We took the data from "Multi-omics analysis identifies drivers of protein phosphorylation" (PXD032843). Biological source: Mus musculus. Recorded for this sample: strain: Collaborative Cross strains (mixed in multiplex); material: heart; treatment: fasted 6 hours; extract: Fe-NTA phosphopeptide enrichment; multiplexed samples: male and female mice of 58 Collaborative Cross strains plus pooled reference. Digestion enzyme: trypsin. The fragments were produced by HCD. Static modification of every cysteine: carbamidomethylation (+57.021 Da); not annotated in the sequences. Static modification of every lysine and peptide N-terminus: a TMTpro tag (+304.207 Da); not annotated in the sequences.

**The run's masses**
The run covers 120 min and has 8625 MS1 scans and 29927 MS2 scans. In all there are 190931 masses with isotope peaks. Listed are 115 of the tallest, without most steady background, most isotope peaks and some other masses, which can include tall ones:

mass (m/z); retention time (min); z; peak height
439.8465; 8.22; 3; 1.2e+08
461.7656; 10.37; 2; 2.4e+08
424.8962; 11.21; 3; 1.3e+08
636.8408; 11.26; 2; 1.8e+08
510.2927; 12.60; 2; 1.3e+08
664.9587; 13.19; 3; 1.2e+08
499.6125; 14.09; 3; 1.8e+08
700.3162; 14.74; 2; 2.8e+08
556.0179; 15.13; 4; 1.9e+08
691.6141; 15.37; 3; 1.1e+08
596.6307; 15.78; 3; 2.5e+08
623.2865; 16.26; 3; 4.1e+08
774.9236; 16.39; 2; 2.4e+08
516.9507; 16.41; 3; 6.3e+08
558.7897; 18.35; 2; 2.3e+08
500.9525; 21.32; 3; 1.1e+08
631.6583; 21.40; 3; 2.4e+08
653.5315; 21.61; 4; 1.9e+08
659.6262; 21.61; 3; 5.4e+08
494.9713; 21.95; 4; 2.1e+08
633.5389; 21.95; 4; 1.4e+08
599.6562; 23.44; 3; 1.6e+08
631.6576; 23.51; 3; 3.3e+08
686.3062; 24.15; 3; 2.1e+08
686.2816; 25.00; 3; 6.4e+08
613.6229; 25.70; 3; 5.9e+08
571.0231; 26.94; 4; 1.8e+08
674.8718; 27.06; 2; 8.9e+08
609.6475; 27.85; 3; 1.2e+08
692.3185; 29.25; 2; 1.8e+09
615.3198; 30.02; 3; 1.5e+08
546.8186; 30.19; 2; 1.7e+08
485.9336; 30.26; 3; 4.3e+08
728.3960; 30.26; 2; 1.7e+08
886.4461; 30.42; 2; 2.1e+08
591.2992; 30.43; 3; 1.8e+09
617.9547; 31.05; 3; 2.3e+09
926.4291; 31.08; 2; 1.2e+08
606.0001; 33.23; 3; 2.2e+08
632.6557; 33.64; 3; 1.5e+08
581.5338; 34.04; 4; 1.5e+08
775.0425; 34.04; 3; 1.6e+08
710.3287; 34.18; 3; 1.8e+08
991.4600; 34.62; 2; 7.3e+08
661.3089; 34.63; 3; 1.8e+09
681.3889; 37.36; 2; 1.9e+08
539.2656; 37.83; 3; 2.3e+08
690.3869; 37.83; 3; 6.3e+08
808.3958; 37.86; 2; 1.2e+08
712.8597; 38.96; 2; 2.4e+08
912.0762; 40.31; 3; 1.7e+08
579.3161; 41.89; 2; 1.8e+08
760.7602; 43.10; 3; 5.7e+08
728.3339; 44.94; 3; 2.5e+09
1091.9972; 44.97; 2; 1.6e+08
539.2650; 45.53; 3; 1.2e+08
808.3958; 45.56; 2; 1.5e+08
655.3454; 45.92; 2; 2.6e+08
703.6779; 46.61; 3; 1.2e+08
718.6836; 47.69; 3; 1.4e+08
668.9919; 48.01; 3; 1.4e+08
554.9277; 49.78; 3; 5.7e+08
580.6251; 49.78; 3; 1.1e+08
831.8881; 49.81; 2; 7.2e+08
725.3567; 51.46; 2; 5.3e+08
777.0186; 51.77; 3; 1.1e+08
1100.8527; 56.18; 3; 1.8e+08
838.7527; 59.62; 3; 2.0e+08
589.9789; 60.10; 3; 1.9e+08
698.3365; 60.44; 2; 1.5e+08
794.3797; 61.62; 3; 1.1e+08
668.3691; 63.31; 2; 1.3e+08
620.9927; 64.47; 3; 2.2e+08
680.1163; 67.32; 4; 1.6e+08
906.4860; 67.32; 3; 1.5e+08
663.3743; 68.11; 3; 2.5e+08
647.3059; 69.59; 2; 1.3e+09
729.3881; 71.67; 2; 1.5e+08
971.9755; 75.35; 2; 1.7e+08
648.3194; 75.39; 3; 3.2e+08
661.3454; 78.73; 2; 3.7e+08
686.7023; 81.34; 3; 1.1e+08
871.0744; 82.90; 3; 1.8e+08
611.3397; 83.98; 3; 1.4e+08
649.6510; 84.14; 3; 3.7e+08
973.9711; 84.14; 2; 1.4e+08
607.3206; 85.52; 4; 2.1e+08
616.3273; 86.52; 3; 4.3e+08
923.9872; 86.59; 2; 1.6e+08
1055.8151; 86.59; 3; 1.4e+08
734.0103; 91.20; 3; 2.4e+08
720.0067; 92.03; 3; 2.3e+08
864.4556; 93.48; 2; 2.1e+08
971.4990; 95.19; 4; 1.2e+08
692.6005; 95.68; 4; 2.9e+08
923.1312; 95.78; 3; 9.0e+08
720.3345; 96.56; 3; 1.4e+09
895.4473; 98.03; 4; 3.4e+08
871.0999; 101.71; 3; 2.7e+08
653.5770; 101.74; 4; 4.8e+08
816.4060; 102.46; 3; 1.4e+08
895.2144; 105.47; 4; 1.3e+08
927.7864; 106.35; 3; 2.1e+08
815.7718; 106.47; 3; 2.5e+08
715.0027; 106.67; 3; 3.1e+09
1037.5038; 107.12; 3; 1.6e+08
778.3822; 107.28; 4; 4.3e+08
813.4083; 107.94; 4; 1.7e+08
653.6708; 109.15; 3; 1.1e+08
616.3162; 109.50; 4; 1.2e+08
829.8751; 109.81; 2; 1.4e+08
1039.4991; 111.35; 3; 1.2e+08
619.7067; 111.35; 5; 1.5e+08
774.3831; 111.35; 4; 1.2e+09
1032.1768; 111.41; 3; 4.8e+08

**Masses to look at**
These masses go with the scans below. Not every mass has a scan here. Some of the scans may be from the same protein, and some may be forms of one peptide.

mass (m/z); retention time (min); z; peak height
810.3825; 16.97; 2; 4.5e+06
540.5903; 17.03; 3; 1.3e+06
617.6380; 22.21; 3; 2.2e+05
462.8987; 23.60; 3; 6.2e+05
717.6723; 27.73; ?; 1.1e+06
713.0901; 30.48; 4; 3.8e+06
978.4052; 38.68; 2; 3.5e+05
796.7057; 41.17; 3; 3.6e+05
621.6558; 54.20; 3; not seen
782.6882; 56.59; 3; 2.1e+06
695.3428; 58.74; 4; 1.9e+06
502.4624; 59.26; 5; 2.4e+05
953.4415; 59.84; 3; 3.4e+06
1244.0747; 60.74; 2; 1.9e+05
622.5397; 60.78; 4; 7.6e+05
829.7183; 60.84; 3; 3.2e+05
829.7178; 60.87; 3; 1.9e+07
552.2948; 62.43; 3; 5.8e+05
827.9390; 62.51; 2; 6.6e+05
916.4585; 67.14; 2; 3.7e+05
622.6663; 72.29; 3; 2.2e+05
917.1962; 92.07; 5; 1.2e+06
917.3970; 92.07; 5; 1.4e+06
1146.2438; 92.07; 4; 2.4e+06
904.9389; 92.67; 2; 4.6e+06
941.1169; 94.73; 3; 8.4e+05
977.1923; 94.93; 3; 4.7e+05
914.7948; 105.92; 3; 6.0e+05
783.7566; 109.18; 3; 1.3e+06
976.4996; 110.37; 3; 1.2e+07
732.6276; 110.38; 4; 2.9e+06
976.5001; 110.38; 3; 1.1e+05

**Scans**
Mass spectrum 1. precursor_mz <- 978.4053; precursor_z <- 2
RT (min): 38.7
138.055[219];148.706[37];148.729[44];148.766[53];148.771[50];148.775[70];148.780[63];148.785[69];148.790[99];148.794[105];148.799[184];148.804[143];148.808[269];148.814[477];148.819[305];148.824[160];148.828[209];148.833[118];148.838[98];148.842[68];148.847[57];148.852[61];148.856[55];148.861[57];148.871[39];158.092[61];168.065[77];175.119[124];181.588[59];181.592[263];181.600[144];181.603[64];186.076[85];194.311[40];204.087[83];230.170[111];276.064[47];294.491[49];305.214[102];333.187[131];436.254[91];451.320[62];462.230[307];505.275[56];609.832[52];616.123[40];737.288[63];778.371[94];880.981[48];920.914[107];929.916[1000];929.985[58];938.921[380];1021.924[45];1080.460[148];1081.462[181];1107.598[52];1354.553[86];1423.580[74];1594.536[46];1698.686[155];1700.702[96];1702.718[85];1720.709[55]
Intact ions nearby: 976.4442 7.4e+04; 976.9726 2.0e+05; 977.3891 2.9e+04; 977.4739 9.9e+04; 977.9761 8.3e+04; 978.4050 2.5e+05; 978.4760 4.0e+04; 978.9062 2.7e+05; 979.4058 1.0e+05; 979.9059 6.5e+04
Assignments: 158.092 y1-NH3, 175.119 y1, 305.214 whole tag, 333.187 y3, 436.254 b1, 462.230 y4, 505.275 b2-H3PO4, 737.288 y6, 778.371 b5-H3PO4, 1080.460 y9, 1081.462 y9 iso1
Interpretation: MS[Phospho]GTDLTECDEASR
Match confidence: 0.70
Other candidates: MSGT[Phospho]DLTECDEASR, 0.20
These differ only in where the modification sits.
From: Regulator of G-protein signaling 3 (Rgs3, Q9DC04)

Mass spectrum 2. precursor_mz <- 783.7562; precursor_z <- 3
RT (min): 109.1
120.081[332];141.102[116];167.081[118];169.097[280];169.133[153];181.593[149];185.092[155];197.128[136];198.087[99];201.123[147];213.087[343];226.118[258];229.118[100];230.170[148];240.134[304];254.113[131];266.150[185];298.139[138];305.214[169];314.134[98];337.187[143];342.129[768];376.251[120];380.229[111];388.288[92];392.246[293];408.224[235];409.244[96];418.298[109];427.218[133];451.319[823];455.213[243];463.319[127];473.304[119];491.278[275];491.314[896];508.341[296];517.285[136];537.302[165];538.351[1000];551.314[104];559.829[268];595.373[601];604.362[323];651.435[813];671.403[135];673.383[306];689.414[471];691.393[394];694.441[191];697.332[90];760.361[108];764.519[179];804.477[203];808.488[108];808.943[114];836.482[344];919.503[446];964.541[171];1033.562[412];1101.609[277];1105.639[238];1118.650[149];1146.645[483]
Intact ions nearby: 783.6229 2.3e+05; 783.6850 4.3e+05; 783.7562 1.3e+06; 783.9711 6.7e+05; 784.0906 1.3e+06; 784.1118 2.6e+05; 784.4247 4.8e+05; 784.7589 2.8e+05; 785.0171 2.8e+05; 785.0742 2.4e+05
Assignments: 120.081 imm(F), 169.133 VP-CO internal, 185.092 PD-CO internal, 197.128 VP internal, 201.123 LS internal, 213.087 PD internal, 305.214 whole tag, 342.129 PDE internal, 392.246 b1, 451.319 y1, 455.213 LPDE internal, 463.319 a2, 473.304 b2-H2O, 491.314 b2, 538.351 y2, 651.435 y3, 671.403 b4-H2O, 689.414 b4, 764.519 y4, 808.488 a5, 836.482 b5, 964.541 b6, 1033.562 b7-H3PO4, 1105.639 y7, 1146.645 b8-H3PO4
Interpretation: SVPTFQS[Phospho]LPDEILSK
Match confidence: 0.99
From: cGMP-dependent protein kinase 1 (Prkg1, P0C605)

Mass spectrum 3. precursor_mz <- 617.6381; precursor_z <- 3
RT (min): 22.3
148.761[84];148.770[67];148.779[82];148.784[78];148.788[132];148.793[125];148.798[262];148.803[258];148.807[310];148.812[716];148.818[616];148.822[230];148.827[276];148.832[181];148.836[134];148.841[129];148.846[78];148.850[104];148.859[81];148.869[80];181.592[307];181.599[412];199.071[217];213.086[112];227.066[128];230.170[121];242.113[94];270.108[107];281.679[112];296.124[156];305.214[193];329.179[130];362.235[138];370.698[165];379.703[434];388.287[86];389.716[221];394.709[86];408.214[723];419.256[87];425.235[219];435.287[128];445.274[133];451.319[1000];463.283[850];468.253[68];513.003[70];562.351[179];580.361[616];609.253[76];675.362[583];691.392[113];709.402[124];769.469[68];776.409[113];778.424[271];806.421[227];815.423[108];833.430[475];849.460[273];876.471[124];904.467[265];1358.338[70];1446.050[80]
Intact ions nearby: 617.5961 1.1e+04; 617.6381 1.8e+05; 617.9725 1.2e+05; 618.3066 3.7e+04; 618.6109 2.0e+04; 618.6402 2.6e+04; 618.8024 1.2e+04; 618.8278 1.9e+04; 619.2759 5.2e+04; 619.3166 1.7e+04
Assignments: 213.086 PD internal, 281.679 y2-H2O++, 305.214 whole tag, 362.235 b1, 389.716 y4-H3PO4++, 425.235 y5-H3PO4++, 435.287 a2, 445.274 b2-H2O, 451.319 y1, 463.283 b2, 562.351 y2-H2O, 580.361 y2, 675.362 b4, 691.392 y3-H2O, 709.402 y3, 776.409 b5, 778.424 y4-H3PO4, 815.423 b6-H2O, 833.430 b6, 849.460 y5-H3PO4, 876.471 a7, 904.467 b7
Interpretation: GTPDTGAAS[Phospho]EEK
Match confidence: 0.99
From: Eukaryotic translation initiation factor 5B (Eif5b, Q05D44)

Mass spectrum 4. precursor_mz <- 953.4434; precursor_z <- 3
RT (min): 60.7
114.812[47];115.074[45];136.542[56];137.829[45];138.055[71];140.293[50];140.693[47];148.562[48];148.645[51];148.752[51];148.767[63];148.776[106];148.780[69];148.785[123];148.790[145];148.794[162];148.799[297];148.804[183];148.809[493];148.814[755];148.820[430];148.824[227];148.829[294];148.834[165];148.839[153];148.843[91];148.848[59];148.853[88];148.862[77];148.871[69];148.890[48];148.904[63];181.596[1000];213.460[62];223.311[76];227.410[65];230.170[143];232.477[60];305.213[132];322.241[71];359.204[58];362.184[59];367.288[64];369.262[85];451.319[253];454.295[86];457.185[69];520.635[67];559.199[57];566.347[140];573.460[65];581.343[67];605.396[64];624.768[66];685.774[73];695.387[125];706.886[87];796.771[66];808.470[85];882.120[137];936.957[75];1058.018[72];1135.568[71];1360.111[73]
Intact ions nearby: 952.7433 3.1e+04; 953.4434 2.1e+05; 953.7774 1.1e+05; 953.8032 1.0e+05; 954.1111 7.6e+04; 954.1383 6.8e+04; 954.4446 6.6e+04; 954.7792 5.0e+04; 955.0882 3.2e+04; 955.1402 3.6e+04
Assignments: 305.213 whole tag, 369.262 b1++, 451.319 y1, 454.295 b3-H3PO4++, 566.347 y2, 695.387 y3, 706.886 b7-H3PO4++, 808.470 y4, 1135.568 y7-H3PO4
Interpretation: KTS[Phospho]FDENDS[Phospho]EELEDK
Match confidence: 0.70
Other candidates: KT[Phospho]SFDENDS[Phospho]EELEDK, 0.20
These differ only in where the modification sits.
From: Eukaryotic translation initiation factor 5B (Eif5b, Q05D44)

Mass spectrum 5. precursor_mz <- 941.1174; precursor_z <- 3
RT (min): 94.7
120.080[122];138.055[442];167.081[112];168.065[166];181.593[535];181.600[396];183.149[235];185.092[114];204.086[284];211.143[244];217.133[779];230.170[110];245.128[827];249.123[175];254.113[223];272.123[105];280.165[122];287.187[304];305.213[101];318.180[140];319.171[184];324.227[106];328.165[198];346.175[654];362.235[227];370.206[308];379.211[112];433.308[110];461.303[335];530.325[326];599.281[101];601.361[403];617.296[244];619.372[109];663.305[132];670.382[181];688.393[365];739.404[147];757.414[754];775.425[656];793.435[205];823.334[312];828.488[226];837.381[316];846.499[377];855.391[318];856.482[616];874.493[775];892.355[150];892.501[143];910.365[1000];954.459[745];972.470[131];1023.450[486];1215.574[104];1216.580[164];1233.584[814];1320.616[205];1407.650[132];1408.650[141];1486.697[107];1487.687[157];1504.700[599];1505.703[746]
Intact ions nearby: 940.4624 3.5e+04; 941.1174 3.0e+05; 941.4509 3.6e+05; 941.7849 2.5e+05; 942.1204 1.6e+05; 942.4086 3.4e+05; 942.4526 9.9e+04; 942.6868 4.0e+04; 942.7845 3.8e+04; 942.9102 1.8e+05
Assignments: 120.080 imm(F), 167.081 PS-H2O internal, 183.149 PL-CO internal, 185.092 PS internal, 211.143 PL internal, 217.133 PF-CO internal, 245.128 PF internal, 249.123 FT internal, 254.113 PSS-H2O internal, 272.123 PSS internal, 305.213 whole tag, 319.171 y3, 324.227 PLL internal, 328.165 PFT-H2O internal, 346.175 PFT internal, 362.235 b1, 433.308 a2, 461.303 b2, 530.325 b3-H3PO4, 601.361 b4-H3PO4, 617.296 y11++, 663.305 y6, 688.393 b5-H3PO4, 775.425 b6-H3PO4, 823.334 y7, 855.391 b6-H2O, 874.493 b7-H3PO4, 892.355 y8-H2O, 910.365 y8, 954.459 b7-H2O, 972.470 b7, 1023.450 y9, 1215.574 y11-H2O, 1216.580 b9, 1233.584 y11, 1320.616 y12, 1407.650 y13, 1408.650 y13 iso1, 1486.697 y14-H2O, 1487.687 y14-NH3, 1504.700 y14, 1505.703 y14 iso1
Interpretation: GVS[Phospho]ASSVPFTPSSPLLSCSQEGSR
Match confidence: 0.50
Other candidates: GVSAS[Phospho]SVPFTPSSPLLSCSQEGSR, 0.45
These differ only in where the modification sits.
From: ARF GTPase-activating protein GIT1 (Git1, Q68FF6)

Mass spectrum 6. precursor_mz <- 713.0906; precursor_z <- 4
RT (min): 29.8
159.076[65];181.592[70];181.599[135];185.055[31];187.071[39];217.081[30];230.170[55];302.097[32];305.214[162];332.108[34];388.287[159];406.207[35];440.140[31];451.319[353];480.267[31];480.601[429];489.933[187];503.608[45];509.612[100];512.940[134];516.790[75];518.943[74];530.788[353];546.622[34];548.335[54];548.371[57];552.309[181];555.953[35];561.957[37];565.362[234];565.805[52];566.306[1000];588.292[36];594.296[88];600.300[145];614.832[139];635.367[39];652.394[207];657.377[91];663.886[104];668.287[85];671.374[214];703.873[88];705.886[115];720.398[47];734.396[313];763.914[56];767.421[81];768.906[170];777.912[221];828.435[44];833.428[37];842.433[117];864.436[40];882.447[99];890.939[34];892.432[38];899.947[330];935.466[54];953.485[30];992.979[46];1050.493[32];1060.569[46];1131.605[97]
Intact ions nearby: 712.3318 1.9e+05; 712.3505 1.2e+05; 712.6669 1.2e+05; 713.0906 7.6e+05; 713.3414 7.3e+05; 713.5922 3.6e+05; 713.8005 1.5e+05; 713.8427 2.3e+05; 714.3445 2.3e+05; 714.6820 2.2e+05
Assignments: 159.076 DA-CO internal, 187.071 DA internal, 217.081 SE internal, 302.097 DAD internal, 305.214 whole tag, 332.108 SED internal, 451.319 y1, 530.788 b7++, 548.335 y2-NH3, 565.362 y2, 566.306 b8++, 614.832 b9++, 635.367 y3-NH3, 652.394 y3, 671.374 b10++, 705.886 b11-H3PO4++, 734.396 b12-H3PO4++, 767.421 y4, 777.912 b13-H3PO4++, 842.433 b14-H3PO4++, 864.436 y5-H2O, 882.447 y5, 899.947 b15-H3PO4++, 935.466 y6-H2O, 953.485 y6, 992.979 b17-H3PO4++, 1050.493 y7-H2O, 1060.569 b7, 1131.605 b8
Interpretation: TARPNSEAPLS[Phospho]GSEDADDSNK
Match confidence: 0.95
From: Eukaryotic translation initiation factor 5B (Eif5b, Q05D44)

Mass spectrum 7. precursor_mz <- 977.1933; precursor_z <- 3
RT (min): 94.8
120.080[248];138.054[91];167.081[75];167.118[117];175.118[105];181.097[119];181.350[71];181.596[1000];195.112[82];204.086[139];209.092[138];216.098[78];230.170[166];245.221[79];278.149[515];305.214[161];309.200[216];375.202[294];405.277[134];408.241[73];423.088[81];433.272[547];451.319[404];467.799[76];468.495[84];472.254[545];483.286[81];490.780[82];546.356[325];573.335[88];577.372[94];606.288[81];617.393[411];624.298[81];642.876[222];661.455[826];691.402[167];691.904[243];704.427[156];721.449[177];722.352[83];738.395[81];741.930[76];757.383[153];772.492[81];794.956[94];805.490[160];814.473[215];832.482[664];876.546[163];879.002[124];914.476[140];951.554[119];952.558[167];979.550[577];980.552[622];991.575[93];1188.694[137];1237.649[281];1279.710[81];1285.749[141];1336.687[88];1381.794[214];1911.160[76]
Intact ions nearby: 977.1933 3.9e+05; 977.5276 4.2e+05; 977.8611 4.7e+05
Assignments: 120.080 imm(F), 167.118 PP-CO internal, 195.112 PP internal, 216.098 SQ internal, 305.214 whole tag, 405.277 a1, 433.272 b1, 451.319 y1, 546.356 b2, 617.393 b3, 624.298 PPVDSQ internal, 642.876 y9++, 661.455 y3, 691.402 y10++, 691.904 y10++ iso1, 704.427 b4, 772.492 y4-NH3, 814.473 b5-H2O, 832.482 b5, 876.546 y5, 951.554 a6, 979.550 b6, 980.552 b6 iso1, 991.575 y6, 1381.794 y10
Interpretation: QIASQFPPPPT[Phospho]PPPVDSQPLK
Match confidence: 0.99
From: Ras association (RalGDS/AF-6) and pleckstrin homology domains 1 (Raph1, F2Z3U3)

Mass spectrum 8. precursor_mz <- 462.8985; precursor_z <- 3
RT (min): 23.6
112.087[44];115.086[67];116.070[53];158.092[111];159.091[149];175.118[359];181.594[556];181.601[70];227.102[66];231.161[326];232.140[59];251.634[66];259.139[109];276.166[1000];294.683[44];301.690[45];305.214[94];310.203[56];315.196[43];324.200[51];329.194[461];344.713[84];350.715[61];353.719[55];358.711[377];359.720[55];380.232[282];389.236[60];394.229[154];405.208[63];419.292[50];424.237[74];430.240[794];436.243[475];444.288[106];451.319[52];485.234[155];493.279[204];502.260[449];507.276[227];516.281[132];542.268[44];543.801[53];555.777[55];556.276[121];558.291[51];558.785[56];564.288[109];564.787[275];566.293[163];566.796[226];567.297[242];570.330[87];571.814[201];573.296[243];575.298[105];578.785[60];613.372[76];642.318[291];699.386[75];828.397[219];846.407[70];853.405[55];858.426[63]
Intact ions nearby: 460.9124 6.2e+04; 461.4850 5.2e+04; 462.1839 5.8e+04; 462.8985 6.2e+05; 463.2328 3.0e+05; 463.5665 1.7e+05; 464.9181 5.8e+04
Assignments: 112.087 imm(R-NH3), 158.092 y1-NH3, 159.091 imm(W), 175.118 y1, 227.102 PE internal, 231.161 b1++, 251.634 y4++, 259.139 y2-NH3, 276.166 y2, 305.214 whole tag, 315.196 b2-H2O++, 324.200 b2++, 358.711 b3-H3PO4++, 394.229 b4-H3PO4++, 405.208 y3, 430.240 p-H3PO4+++, 485.234 y4-NH3, 502.260 y4, 507.276 b6-H3PO4++, 573.296 y5, 642.318 y6-H3PO4, 828.397 y7-H3PO4
Interpretation: RWS[Phospho]APETR
Match confidence: 0.99
From: Ataxin-1 (Atxn1, P54254)

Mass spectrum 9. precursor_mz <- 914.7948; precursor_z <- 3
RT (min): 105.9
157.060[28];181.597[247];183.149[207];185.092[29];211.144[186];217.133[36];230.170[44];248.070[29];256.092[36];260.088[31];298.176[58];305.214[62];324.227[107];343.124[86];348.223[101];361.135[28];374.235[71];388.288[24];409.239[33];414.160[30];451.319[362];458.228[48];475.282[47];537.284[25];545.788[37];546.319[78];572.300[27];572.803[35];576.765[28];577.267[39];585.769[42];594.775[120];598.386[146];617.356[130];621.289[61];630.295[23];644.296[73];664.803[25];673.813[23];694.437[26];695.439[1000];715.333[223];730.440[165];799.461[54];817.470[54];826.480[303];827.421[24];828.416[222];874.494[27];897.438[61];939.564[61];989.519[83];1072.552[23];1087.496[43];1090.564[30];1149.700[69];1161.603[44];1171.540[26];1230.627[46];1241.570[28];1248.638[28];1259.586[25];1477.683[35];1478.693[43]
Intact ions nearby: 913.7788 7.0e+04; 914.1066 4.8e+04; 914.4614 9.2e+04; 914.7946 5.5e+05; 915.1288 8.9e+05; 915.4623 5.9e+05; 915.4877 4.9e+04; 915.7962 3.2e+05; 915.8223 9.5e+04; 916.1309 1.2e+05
Assignments: 183.149 PI-CO internal, 185.092 SP internal, 211.144 PI internal, 248.070 SC internal, 260.088 SGD internal, 298.176 SPI internal, 305.214 whole tag, 324.227 PII internal, 348.223 y3++, 361.135 SGDT internal, 451.319 y1, 475.282 b2-H3PO4, 546.319 b3-H3PO4, 598.386 y2, 617.356 b4-H3PO4, 644.296 b3, 695.439 y3, 715.333 b4, 730.440 b5-H3PO4, 817.470 b6-H3PO4, 826.480 y4, 828.416 b5, 874.494 b7-H3PO4, 897.438 b6-H2O, 939.564 y5, 989.519 b8-H3PO4, 1087.496 b8, 1090.564 b9-H3PO4, 1149.700 y7, 1161.603 b10-H3PO4, 1241.570 b10-H2O, 1248.638 b11-H3PO4, 1259.586 b10
Interpretation: S[Phospho]TAALSGDTASCSPIIMPFK
Match confidence: 0.90
Other candidates: ST[Phospho]AALSGDTASCSPIIMPFK, 0.05
These differ only in where the modification sits.
From: Ensconsin (Map7, O88735)

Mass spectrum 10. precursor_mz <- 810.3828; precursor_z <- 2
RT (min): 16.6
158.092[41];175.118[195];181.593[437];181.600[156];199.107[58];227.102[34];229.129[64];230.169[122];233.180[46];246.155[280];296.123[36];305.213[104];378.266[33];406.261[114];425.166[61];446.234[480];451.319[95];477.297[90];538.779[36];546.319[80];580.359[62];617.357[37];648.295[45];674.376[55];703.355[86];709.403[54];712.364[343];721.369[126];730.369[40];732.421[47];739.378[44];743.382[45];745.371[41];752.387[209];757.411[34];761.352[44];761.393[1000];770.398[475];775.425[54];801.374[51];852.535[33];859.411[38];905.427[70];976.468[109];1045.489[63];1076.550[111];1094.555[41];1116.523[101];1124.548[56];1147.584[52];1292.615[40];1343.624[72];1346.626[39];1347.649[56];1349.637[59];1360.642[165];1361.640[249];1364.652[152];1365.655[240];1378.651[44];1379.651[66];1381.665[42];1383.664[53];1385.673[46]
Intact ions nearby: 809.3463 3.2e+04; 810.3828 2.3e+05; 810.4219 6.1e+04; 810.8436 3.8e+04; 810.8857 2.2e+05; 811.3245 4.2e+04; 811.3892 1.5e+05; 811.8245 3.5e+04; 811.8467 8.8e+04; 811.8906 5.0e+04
Assignments: 158.092 y1-NH3, 175.118 y1, 229.129 y2-NH3, 246.155 y2, 305.213 whole tag, 378.266 a1, 406.261 b1, 446.234 y4, 477.297 b2, 546.319 b3-H3PO4, 617.357 b4-H3PO4, 648.295 y6, 674.376 b5-H3PO4, 761.393 p-H3PO4++, 775.425 b6-H3PO4, 801.374 p-H2O++, 905.427 y9, 976.468 y10, 1045.489 y11-H3PO4, 1076.550 b9-H3PO4, 1116.523 y12-H3PO4, 1147.584 b10-H3PO4
Interpretation: TAS[Phospho]AGTVSDAEAR
Match confidence: 0.99
From: Ras association (RalGDS/AF-6) and pleckstrin homology domains 1 (Raph1, F2Z3U3)

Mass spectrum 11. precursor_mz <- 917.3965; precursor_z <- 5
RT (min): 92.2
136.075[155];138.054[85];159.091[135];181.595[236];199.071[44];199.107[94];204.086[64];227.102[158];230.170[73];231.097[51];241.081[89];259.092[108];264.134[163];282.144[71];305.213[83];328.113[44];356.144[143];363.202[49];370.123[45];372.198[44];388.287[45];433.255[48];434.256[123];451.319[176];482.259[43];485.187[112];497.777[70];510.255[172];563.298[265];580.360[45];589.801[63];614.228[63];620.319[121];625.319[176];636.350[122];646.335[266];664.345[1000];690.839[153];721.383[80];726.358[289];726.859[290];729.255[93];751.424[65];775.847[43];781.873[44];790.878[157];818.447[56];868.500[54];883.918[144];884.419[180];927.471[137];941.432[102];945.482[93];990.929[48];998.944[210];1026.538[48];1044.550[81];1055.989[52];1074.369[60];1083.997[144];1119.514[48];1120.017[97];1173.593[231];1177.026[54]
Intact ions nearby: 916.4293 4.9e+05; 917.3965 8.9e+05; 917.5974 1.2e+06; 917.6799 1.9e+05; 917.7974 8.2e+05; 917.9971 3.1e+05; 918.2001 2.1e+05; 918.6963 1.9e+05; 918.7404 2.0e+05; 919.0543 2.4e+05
Assignments: 159.091 imm(W), 199.107 TP internal, 227.102 EP internal, 231.097 ET internal, 241.081 EE-H2O internal, 259.092 EE internal, 264.134 PPS-H2O internal, 282.144 PPS internal, 305.213 whole tag, 356.144 EPE internal, 433.255 y4++, 434.256 b1, 451.319 y1, 485.187 EPEE internal, 497.777 y5++, 510.255 PPSVE internal, 563.298 b2, 580.360 y2, 589.801 y7-H3PO4++, 614.228 PEEEE internal, 625.319 y8-H3PO4++, 636.350 a3, 646.335 b3-H2O, 664.345 b3, 690.839 y9-H3PO4++, 726.358 y10-H3PO4++, 726.859 y10-H3PO4++ iso1, 729.255 PEEEED internal, 790.878 y11-H3PO4++, 883.918 y12-H3PO4++, 884.419 y12-H3PO4++ iso1, 927.471 b6-H2O, 941.432 y13-H3PO4++, 945.482 b6, 998.944 y14-H3PO4++, 1026.538 b7-H2O, 1044.550 b7, 1083.997 y16-H3PO4++, 1119.514 y17-H3PO4++, 1120.017 y17-H3PO4++ iso1, 1173.593 b8, 1177.026 y18-H3PO4++
Interpretation: EETPPSVEPEEEEDTEDAGLDDWEAMAS[Phospho]DEEREK as its M+1 isotope
Match confidence: 0.99
From: Eukaryotic translation initiation factor 5B (Eif5b, Q05D44)

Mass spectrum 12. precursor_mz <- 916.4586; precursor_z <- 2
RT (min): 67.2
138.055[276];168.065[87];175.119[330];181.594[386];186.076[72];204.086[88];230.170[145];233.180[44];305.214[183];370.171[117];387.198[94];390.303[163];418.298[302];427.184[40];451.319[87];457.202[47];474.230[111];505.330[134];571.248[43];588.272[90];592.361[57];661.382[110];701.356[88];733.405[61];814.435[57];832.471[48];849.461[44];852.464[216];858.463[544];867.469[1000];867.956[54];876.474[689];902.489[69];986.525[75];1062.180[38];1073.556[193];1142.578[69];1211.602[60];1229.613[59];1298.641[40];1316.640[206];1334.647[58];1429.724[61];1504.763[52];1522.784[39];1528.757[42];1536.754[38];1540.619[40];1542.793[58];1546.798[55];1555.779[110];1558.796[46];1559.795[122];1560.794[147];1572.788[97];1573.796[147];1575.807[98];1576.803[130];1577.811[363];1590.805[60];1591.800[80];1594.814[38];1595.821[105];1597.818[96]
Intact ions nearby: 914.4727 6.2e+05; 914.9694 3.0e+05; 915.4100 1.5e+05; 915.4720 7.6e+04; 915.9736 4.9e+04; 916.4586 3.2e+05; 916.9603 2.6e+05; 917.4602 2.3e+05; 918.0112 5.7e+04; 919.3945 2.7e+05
Assignments: 175.119 y1, 305.214 whole tag, 370.171 y3-NH3, 387.198 y3, 390.303 a1, 418.298 b1, 457.202 y4-NH3, 474.230 y4, 505.330 b2, 571.248 y5-NH3, 588.272 y5, 592.361 b3, 661.382 b4-H3PO4, 701.356 y6, 814.435 y7, 867.469 p-H3PO4++, 986.525 y9, 1073.556 y10, 1142.578 y11-H3PO4, 1229.613 y12-H3PO4, 1316.640 y13-H3PO4
Interpretation: LSSS[Phospho]SATLLNSPDR
Match confidence: 0.95
From: Ensconsin (Map7, O88735)

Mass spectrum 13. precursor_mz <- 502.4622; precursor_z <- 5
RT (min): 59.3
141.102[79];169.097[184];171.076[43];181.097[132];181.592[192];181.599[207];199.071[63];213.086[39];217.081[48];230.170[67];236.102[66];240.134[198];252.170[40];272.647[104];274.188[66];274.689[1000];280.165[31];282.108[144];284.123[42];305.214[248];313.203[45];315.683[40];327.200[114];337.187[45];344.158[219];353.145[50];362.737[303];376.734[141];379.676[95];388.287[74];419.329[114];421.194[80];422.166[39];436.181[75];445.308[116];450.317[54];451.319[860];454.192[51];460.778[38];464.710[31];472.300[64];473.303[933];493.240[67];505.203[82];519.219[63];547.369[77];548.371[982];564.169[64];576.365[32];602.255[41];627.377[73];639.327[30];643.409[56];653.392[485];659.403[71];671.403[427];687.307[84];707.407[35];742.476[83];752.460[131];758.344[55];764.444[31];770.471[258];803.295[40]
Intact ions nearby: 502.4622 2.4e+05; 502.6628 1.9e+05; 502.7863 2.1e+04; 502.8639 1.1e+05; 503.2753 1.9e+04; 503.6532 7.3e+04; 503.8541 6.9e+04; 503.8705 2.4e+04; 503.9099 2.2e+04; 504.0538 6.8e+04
Assignments: 141.102 AP-CO internal, 169.097 AP internal, 199.071 SE-H2O internal, 213.086 PD internal, 217.081 SE internal, 240.134 PAA internal, 274.689 y2++, 284.123 PDA internal, 305.214 whole tag, 337.187 PAAP internal, 445.308 a2, 451.319 y1, 473.303 b2, 548.371 y2, 564.169 PSS[Phospho]PD internal, 643.409 a4, 653.392 b4-H2O, 659.403 y3-H2O, 671.403 b4, 742.476 a5, 752.460 b5-H2O, 764.444 y4, 770.471 b5
Interpretation: PAPTVPAAPSS[Phospho]PDATSEPK
Match confidence: 0.50
Other candidates: PAPTVPAAPS[Phospho]SPDATSEPK, 0.15; PAPTVPAAPSSPDAT[Phospho]SEPK, 0.10; none of these, 0.25
These differ only in where the modification sits.
From: Cell cycle exit and neuronal differentiation protein 1 (Cend1, Q9JKC6), if the peptide is right

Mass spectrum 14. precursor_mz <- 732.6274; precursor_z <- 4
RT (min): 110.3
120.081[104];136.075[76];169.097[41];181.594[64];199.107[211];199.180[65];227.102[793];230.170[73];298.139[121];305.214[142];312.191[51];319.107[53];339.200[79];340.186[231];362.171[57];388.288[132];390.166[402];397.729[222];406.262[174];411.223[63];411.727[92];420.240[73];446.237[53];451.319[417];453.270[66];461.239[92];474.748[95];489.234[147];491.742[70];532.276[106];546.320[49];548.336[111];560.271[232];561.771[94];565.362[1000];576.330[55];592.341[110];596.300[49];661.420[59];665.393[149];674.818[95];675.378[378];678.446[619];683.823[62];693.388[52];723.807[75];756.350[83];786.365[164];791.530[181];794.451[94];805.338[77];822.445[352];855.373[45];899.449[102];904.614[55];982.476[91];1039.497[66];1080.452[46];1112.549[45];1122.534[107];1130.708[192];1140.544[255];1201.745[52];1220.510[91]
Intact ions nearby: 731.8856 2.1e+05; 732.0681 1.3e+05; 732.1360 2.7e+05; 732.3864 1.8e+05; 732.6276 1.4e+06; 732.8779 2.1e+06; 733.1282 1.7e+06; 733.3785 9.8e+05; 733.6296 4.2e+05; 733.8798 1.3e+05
Assignments: 120.081 imm(F), 136.075 imm(Y), 169.097 AP internal, 199.107 TP internal, 227.102 PE internal, 298.139 APE internal, 305.214 whole tag, 319.107 CGT internal, 340.186 PEI internal, 390.166 PEY internal, 406.262 b1, 411.223 APEI internal, 451.319 y1, 453.270 PEII internal, 489.234 PEYV internal, 548.336 y2-NH3, 560.271 PEYVA internal, 565.362 y2, 592.341 b2, 661.420 y3-NH3, 675.378 b3-H3PO4, 678.446 y3, 791.530 y4, 822.445 b4-H3PO4, 904.614 y5, 982.476 b5-H3PO4, 1039.497 b6-H3PO4, 1080.452 b5, 1130.708 y7, 1140.544 b7-H3PO4, 1201.745 y8, 1220.510 b7-H2O
Interpretation: TWT[Phospho]FCGTPEYVAPEIILNK
Match confidence: 0.99
From: cGMP-dependent protein kinase 1 (Prkg1, P0C605)

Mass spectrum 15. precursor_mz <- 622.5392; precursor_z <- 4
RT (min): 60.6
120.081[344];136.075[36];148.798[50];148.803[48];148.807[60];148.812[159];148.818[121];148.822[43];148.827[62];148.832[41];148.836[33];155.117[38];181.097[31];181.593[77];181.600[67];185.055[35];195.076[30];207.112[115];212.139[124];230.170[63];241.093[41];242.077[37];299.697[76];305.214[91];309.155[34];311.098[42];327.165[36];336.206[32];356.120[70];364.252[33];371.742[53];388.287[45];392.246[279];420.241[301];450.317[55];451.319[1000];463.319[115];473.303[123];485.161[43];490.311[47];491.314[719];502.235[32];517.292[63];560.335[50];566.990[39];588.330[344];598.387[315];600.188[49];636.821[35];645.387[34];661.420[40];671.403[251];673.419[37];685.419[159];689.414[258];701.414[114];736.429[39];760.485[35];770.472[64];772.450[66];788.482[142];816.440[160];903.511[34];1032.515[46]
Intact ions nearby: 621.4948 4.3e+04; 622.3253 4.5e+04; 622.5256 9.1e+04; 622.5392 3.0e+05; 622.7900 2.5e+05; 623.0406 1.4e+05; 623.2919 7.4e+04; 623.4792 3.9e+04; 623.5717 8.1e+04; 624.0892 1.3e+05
Assignments: 120.081 imm(F), 299.697 y2++, 305.214 whole tag, 364.252 a1, 392.246 b1, 451.319 y1, 463.319 a2, 473.303 b2-H2O, 491.314 b2, 598.387 y2, 661.420 a4, 671.403 b4-H2O, 685.419 y3, 689.414 b4, 760.485 a5, 770.472 b5-H2O, 772.450 y4, 788.482 b5, 903.511 b6
Interpretation: SVPTVDS[Phospho]GNEDDDSSFK
Match confidence: 0.98
From: Eukaryotic translation initiation factor 5B (Eif5b, Q05D44)

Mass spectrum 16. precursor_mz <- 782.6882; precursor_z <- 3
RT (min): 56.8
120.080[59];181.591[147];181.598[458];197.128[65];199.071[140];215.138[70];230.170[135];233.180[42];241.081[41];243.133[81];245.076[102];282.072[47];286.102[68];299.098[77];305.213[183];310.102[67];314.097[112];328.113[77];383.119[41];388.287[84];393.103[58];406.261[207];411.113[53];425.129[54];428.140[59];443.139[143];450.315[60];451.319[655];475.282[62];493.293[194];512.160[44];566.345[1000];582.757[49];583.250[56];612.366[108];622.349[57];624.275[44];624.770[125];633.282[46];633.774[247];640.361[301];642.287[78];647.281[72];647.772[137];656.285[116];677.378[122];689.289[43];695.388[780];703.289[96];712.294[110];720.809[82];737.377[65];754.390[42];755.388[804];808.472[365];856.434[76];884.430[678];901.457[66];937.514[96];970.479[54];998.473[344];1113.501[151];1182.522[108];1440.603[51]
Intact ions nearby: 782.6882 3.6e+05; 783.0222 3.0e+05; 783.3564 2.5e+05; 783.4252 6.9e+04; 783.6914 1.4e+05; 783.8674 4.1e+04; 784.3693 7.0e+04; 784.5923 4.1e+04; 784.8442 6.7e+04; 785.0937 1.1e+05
Assignments: 120.080 imm(F), 215.138 EL-CO internal, 243.133 EL internal, 245.076 DE internal, 305.213 whole tag, 406.261 b1, 451.319 y1, 475.282 b2-H2O, 493.293 b2, 566.345 y2, 612.366 a3, 622.349 b3-H2O, 640.361 b3, 677.378 y3-H2O, 695.388 y3, 737.377 b4-H2O, 755.388 b4, 808.472 y4, 856.434 a5, 884.430 b5, 937.514 y5, 970.479 a6, 998.473 b6, 1113.501 b7, 1182.522 b8-H3PO4, 1440.603 b10-H3PO4
Interpretation: TSFDENDS[Phospho]EELEDK
Match confidence: 0.99
From: Eukaryotic translation initiation factor 5B (Eif5b, Q05D44)

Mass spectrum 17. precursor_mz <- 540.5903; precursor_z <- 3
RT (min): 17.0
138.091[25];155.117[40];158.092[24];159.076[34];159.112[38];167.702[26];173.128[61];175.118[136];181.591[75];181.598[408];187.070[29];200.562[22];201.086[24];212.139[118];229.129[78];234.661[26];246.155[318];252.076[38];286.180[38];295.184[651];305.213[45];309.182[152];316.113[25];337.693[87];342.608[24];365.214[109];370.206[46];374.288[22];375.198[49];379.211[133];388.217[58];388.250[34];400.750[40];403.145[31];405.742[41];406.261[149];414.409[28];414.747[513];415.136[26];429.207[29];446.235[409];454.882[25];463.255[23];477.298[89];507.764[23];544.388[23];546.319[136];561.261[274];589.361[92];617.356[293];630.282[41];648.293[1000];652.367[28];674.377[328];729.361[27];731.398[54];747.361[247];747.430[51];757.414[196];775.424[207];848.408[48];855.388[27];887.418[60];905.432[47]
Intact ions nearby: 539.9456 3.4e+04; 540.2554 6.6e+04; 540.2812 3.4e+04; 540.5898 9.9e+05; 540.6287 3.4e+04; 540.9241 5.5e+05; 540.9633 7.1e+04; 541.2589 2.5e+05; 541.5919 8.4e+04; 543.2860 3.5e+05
Same neutral mass as scan 10, at another charge and at about the same time. Recurring here: scan 10's b1, b2, y1, y2, y4, y6 and y9.
Assignments: 158.092 y1-NH3, 159.076 GT internal, 175.118 y1, 187.070 DA internal, 201.086 AE internal, 229.129 y2-NH3, 246.155 y2, 305.213 whole tag, 316.113 DAE internal, 375.198 y3, 403.145 SDAE internal, 406.261 b1, 429.207 y4-NH3, 446.235 y4, 477.298 b2, 546.319 b3-H3PO4, 561.261 y5, 617.356 b4-H3PO4, 630.282 y6-H2O, 648.293 y6, 674.377 b5-H3PO4, 747.361 y7, 775.424 b6-H3PO4, 848.408 y8, 855.388 b6-H2O, 887.418 y9-H2O, 905.432 y9
Interpretation: TAS[Phospho]AGTVSDAEAR
Match confidence: 0.99
From: Ras association (RalGDS/AF-6) and pleckstrin homology domains 1 (Raph1, F2Z3U3)

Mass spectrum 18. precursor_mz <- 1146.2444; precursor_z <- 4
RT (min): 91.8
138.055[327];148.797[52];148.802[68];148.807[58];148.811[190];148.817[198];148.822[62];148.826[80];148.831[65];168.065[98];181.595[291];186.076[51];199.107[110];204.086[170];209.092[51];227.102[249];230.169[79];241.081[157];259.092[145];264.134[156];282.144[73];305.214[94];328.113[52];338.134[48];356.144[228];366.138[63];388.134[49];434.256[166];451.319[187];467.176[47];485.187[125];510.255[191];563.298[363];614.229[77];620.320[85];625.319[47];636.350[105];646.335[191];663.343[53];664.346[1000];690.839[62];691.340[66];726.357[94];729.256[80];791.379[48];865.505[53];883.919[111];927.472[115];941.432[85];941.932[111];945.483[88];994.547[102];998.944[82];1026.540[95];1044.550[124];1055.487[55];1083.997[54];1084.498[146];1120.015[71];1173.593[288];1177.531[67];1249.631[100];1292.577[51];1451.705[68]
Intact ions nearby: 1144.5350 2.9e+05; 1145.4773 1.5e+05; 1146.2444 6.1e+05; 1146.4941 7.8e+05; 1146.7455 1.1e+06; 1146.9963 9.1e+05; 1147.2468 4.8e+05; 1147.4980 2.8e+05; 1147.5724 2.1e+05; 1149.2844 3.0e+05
Assignments: 199.107 TP internal, 209.092 EP-H2O internal, 227.102 EP internal, 241.081 EE-H2O internal, 259.092 EE internal, 264.134 PPS-H2O internal, 282.144 PPS internal, 305.214 whole tag, 338.134 EPE-H2O internal, 356.144 EPE internal, 388.134 EEE internal, 434.256 b1, 451.319 y1, 485.187 EPEE internal, 510.255 PPSVE internal, 563.298 b2, 614.229 PEEEE internal, 625.319 y8-H3PO4++, 636.350 a3, 646.335 b3-H2O, 664.346 b3, 690.839 y9-H3PO4++, 691.340 y9-H3PO4++ iso1, 726.357 y10-H3PO4++, 729.256 PEEEED internal, 865.505 y4, 883.919 y12-H3PO4++, 927.472 b6-H2O, 941.432 y13-H3PO4++, 941.932 y13-H3PO4++ iso1, 945.483 b6, 994.547 y5, 998.944 y14-H3PO4++, 1026.540 b7-H2O, 1044.550 b7, 1055.487 y15-H3PO4++, 1083.997 y16-H3PO4++, 1173.593 b8, 1249.631 y8-H3PO4, 1451.705 y10-H3PO4
Interpretation: EETPPSVEPEEEEDTEDAGLDDWEAMAS[Phospho]DEEREK
Match confidence: 0.99
From: Eukaryotic translation initiation factor 5B (Eif5b, Q05D44)

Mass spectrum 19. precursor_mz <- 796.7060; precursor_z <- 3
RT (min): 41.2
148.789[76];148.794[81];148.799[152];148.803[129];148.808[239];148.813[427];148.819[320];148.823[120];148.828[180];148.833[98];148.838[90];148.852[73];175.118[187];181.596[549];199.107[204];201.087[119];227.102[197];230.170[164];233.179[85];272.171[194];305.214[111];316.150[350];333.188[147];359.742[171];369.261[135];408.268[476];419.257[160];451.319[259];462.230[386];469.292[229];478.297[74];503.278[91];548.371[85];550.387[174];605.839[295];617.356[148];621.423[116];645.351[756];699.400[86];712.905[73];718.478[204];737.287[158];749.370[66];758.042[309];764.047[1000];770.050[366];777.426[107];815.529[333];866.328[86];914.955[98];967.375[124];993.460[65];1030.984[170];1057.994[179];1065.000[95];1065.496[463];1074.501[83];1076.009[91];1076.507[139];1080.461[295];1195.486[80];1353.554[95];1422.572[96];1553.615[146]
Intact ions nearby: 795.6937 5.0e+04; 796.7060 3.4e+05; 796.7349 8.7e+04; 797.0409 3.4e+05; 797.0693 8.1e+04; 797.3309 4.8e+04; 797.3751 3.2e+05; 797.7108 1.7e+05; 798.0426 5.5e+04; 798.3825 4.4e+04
Assignments: 175.118 y1, 305.214 whole tag, 333.188 y3, 369.261 b1++, 462.230 y4, 469.292 b3-H3PO4++, 605.839 b6-H3PO4++, 712.905 b8-H3PO4++, 737.287 y6, 764.047 p-H3PO4+++, 777.426 b9-H3PO4++, 866.328 y7, 914.955 b11-H3PO4++, 967.375 y8, 1080.461 y9, 1195.486 y10, 1353.554 y12, 1422.572 y13-H3PO4, 1553.615 y14-H3PO4
Interpretation: KMS[Phospho]GTDLTECDEASR
Match confidence: 0.90
Other candidates: KMSGT[Phospho]DLTECDEASR, 0.05
These differ only in where the modification sits.
From: Regulator of G-protein signaling 3 (Rgs3, Q9DC04)

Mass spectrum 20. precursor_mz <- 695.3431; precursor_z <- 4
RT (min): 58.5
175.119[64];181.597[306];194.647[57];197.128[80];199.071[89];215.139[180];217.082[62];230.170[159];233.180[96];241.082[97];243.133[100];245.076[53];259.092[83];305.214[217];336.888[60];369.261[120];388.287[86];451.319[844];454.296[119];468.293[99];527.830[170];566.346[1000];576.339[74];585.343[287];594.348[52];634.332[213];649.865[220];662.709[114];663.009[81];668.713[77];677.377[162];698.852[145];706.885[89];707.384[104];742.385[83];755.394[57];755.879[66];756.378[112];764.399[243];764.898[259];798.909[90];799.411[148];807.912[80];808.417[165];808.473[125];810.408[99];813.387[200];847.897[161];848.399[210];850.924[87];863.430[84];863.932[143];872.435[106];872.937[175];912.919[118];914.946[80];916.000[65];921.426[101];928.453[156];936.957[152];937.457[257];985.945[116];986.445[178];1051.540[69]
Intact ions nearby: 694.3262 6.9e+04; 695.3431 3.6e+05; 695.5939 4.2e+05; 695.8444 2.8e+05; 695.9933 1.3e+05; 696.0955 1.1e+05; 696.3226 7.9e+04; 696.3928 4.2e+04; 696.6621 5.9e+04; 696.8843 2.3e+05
Relative to scan 16, this peptide measures about 432.30 Da heavier. The peaks in common include scan 16's y1, y2 and y4.
Assignments: 199.071 SE-H2O internal, 215.139 EL-CO internal, 217.082 SE internal, 241.082 EE-H2O internal, 243.133 EL internal, 245.076 DE internal, 259.092 EE internal, 305.214 whole tag, 369.261 b1++, 451.319 y1, 454.296 b3-H3PO4++, 527.830 b4-H3PO4++, 566.346 y2, 585.343 b5-H3PO4++, 634.332 b5++, 649.865 b6-H3PO4++, 677.377 y3-H2O, 698.852 b6++, 706.885 b7-H3PO4++, 707.384 b7-H3PO4++ iso1, 755.879 b7++, 756.378 b7++ iso1, 764.399 b8-H3PO4++, 764.898 b8-H3PO4++ iso1, 807.912 b9-H3PO4++, 808.473 y4, 813.387 b8++, 847.897 b9-H2O++, 848.399 b9-H2O++ iso1, 872.435 b10-H3PO4++, 872.937 b10-H3PO4++ iso1, 912.919 b10-NH3++, 921.426 b10++, 936.957 b11-H3PO4++, 937.457 b11-H3PO4++ iso1, 985.945 b11++, 986.445 b11++ iso1
Interpretation: KTS[Phospho]FDENDSEELEDK
Match confidence: 0.80
Other candidates: KT[Phospho]SFDENDSEELEDK, 0.20
These differ only in where the modification sits.
From: Eukaryotic translation initiation factor 5B (Eif5b, Q05D44)

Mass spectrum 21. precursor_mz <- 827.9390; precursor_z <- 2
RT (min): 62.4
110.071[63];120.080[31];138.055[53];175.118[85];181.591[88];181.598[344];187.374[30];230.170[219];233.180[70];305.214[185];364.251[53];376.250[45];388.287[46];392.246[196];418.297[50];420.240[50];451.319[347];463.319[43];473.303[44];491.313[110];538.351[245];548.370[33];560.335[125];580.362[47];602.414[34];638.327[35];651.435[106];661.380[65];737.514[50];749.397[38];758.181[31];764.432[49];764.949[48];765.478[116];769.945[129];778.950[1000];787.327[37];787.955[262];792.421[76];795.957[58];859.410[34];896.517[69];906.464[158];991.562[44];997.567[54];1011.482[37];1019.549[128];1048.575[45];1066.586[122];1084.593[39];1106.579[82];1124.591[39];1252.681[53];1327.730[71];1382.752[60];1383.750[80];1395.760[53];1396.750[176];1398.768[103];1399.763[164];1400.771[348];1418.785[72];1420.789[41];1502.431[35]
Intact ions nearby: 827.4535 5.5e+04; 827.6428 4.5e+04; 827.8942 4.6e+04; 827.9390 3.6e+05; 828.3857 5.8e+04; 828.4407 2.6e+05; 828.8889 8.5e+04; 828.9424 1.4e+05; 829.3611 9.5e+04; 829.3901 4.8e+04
Assignments: 305.214 whole tag, 364.251 a1, 392.246 b1, 451.319 y1, 463.319 a2, 473.303 b2-H2O, 491.313 b2, 538.351 y2, 560.335 b3-H3PO4, 651.435 y3, 661.380 b4-H3PO4, 765.478 y4, 778.950 p-H3PO4++, 792.421 b5-H3PO4, 896.517 y5, 906.464 b6-H3PO4, 997.567 y6, 1019.549 b7-H3PO4, 1066.586 y7-H3PO4, 1106.579 b8-H3PO4
Interpretation: SVS[Phospho]TMNLSK
Match confidence: 0.98
From: Ensconsin (Map7, O88735)

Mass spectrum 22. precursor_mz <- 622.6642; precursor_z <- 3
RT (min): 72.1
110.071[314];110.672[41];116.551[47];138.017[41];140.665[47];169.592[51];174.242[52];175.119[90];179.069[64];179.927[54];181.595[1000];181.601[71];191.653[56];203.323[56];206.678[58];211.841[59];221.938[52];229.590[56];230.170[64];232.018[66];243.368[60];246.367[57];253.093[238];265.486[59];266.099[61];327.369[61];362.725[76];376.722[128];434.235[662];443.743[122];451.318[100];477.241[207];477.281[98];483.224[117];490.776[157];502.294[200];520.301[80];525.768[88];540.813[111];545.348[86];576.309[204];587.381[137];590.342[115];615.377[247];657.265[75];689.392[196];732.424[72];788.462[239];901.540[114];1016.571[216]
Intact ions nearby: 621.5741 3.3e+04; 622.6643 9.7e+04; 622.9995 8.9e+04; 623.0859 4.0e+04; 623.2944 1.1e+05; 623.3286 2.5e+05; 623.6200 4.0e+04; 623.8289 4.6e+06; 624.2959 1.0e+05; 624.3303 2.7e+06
Assignments: 110.071 imm(H), 175.119 y1, 253.093 HD internal, 376.722 b4-H3PO4++, 434.235 b5-H3PO4++, 477.241 y5, 483.224 b5++, 490.776 b6-H3PO4++, 502.294 b2-H3PO4, 576.309 y6, 615.377 b3-H3PO4, 689.392 y7, 788.462 y8, 901.540 y9, 1016.571 y10
Interpretation: S[Phospho]QIHDIVLVGGSTR
Match confidence: 0.99
From: Heat shock cognate 71 kDa protein (Hspa8, P63017)

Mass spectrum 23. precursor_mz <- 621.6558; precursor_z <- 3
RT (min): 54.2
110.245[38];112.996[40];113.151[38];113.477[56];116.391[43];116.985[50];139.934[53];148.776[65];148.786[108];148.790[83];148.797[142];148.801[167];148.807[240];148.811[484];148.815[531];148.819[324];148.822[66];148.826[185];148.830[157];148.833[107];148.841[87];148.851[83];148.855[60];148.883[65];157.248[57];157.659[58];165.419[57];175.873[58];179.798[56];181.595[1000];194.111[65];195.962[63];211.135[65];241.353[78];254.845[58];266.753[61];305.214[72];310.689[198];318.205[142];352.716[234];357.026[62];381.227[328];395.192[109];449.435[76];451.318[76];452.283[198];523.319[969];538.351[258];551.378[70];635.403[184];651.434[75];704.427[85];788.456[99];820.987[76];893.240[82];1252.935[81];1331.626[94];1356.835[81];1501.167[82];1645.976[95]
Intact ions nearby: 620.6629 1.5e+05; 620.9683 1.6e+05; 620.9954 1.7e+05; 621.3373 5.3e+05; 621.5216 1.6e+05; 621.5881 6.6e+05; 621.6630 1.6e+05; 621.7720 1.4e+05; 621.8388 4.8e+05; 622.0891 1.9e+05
Assignments: 305.214 whole tag, 318.205 y3++, 352.716 y4-H3PO4++, 381.227 y5-H3PO4++, 395.192 PPAE internal, 451.318 y1, 452.283 b1, 523.319 b2, 538.351 y2, 635.403 y3, 704.427 y4-H3PO4, 788.456 b5
Interpretation: FAPPAESGS[Phospho]PSK
Match confidence: 0.98
From: Ras association (RalGDS/AF-6) and pleckstrin homology domains 1 (Raph1, F2Z3U3)

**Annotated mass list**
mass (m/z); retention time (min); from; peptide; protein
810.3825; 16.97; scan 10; TAS[Phospho]AGTVSDAEAR; Raph1
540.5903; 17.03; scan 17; TAS[Phospho]AGTVSDAEAR; Raph1
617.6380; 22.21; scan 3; GTPDTGAAS[Phospho]EEK; Eif5b
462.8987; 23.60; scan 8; RWS[Phospho]APETR; Atxn1
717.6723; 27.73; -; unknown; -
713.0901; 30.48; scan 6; TARPNSEAPLS[Phospho]GSEDADDSNK; Eif5b
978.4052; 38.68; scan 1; MS[Phospho]GTDLTECDEASR (site uncertain); Rgs3
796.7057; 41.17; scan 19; KMS[Phospho]GTDLTECDEASR (site uncertain); Rgs3
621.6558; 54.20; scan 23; FAPPAESGS[Phospho]PSK; Raph1
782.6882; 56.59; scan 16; TSFDENDS[Phospho]EELEDK; Eif5b
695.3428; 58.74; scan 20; KTS[Phospho]FDENDSEELEDK (site uncertain); Eif5b
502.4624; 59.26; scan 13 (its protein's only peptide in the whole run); PAPTVPAAPSS[Phospho]PDATSEPK (uncertain); Cend1, if the peptide is right (rests on one peptide)
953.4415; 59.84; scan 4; KTS[Phospho]FDENDS[Phospho]EELEDK (site uncertain); Eif5b
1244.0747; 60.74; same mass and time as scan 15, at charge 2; SVPTVDS[Phospho]GNEDDDSSFK; Eif5b
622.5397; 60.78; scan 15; SVPTVDS[Phospho]GNEDDDSSFK; Eif5b
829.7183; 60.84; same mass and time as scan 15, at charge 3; SVPTVDS[Phospho]GNEDDDSSFK; Eif5b
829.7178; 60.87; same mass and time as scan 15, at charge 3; SVPTVDS[Phospho]GNEDDDSSFK; Eif5b
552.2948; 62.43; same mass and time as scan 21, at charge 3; SVS[Phospho]TMNLSK; Map7
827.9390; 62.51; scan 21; SVS[Phospho]TMNLSK; Map7
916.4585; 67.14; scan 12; LSSS[Phospho]SATLLNSPDR; Map7
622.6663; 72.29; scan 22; S[Phospho]QIHDIVLVGGSTR; Hspa8
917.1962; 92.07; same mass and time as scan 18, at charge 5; EETPPSVEPEEEEDTEDAGLDDWEAMAS[Phospho]DEEREK; Eif5b
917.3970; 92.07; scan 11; EETPPSVEPEEEEDTEDAGLDDWEAMAS[Phospho]DEEREK as its M+1 isotope; Eif5b
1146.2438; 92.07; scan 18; EETPPSVEPEEEEDTEDAGLDDWEAMAS[Phospho]DEEREK; Eif5b
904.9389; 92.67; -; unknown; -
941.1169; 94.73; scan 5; GVS[Phospho]ASSVPFTPSSPLLSCSQEGSR (site uncertain); Git1
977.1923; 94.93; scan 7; QIASQFPPPPT[Phospho]PPPVDSQPLK; Raph1
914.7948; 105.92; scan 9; S[Phospho]TAALSGDTASCSPIIMPFK (site uncertain); Map7
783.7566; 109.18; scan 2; SVPTFQS[Phospho]LPDEILSK; Prkg1
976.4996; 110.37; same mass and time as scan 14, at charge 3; TWT[Phospho]FCGTPEYVAPEIILNK; Prkg1
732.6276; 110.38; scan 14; TWT[Phospho]FCGTPEYVAPEIILNK; Prkg1
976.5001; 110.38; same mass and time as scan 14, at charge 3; TWT[Phospho]FCGTPEYVAPEIILNK; Prkg1

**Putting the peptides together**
- Scans 1 and 19: 2 peptides of Regulator of G-protein signaling 3 (Rgs3, Q9DC04). These scans cover residues 774-788 of its 966 residues.
- Scans 2 and 14: 2 peptides of cGMP-dependent protein kinase 1 (Prkg1, P0C605). These scans cover residues 218-232 and 515-533 of its 671 residues.
- Scans 3, 4, 6, 11, 15, 16, 18 and 20: 6 peptides of Eukaryotic translation initiation factor 5B (Eif5b, Q05D44). These scans cover residues 106-120, 127-147, 209-225, 286-297 and 483-516 of its 1216 residues.
- Scans 7, 10, 17 and 23: 3 peptides of Ras association (RalGDS/AF-6) and pleckstrin homology domains 1 (Raph1, F2Z3U3). These scans cover residues 190-202, 869-889 and 1019-1030 of its 1266 residues.
- Scans 9, 12 and 21: 3 peptides of Ensconsin (Map7, O88735). These scans cover residues 181-189, 199-212 and 242-261 of its 730 residues.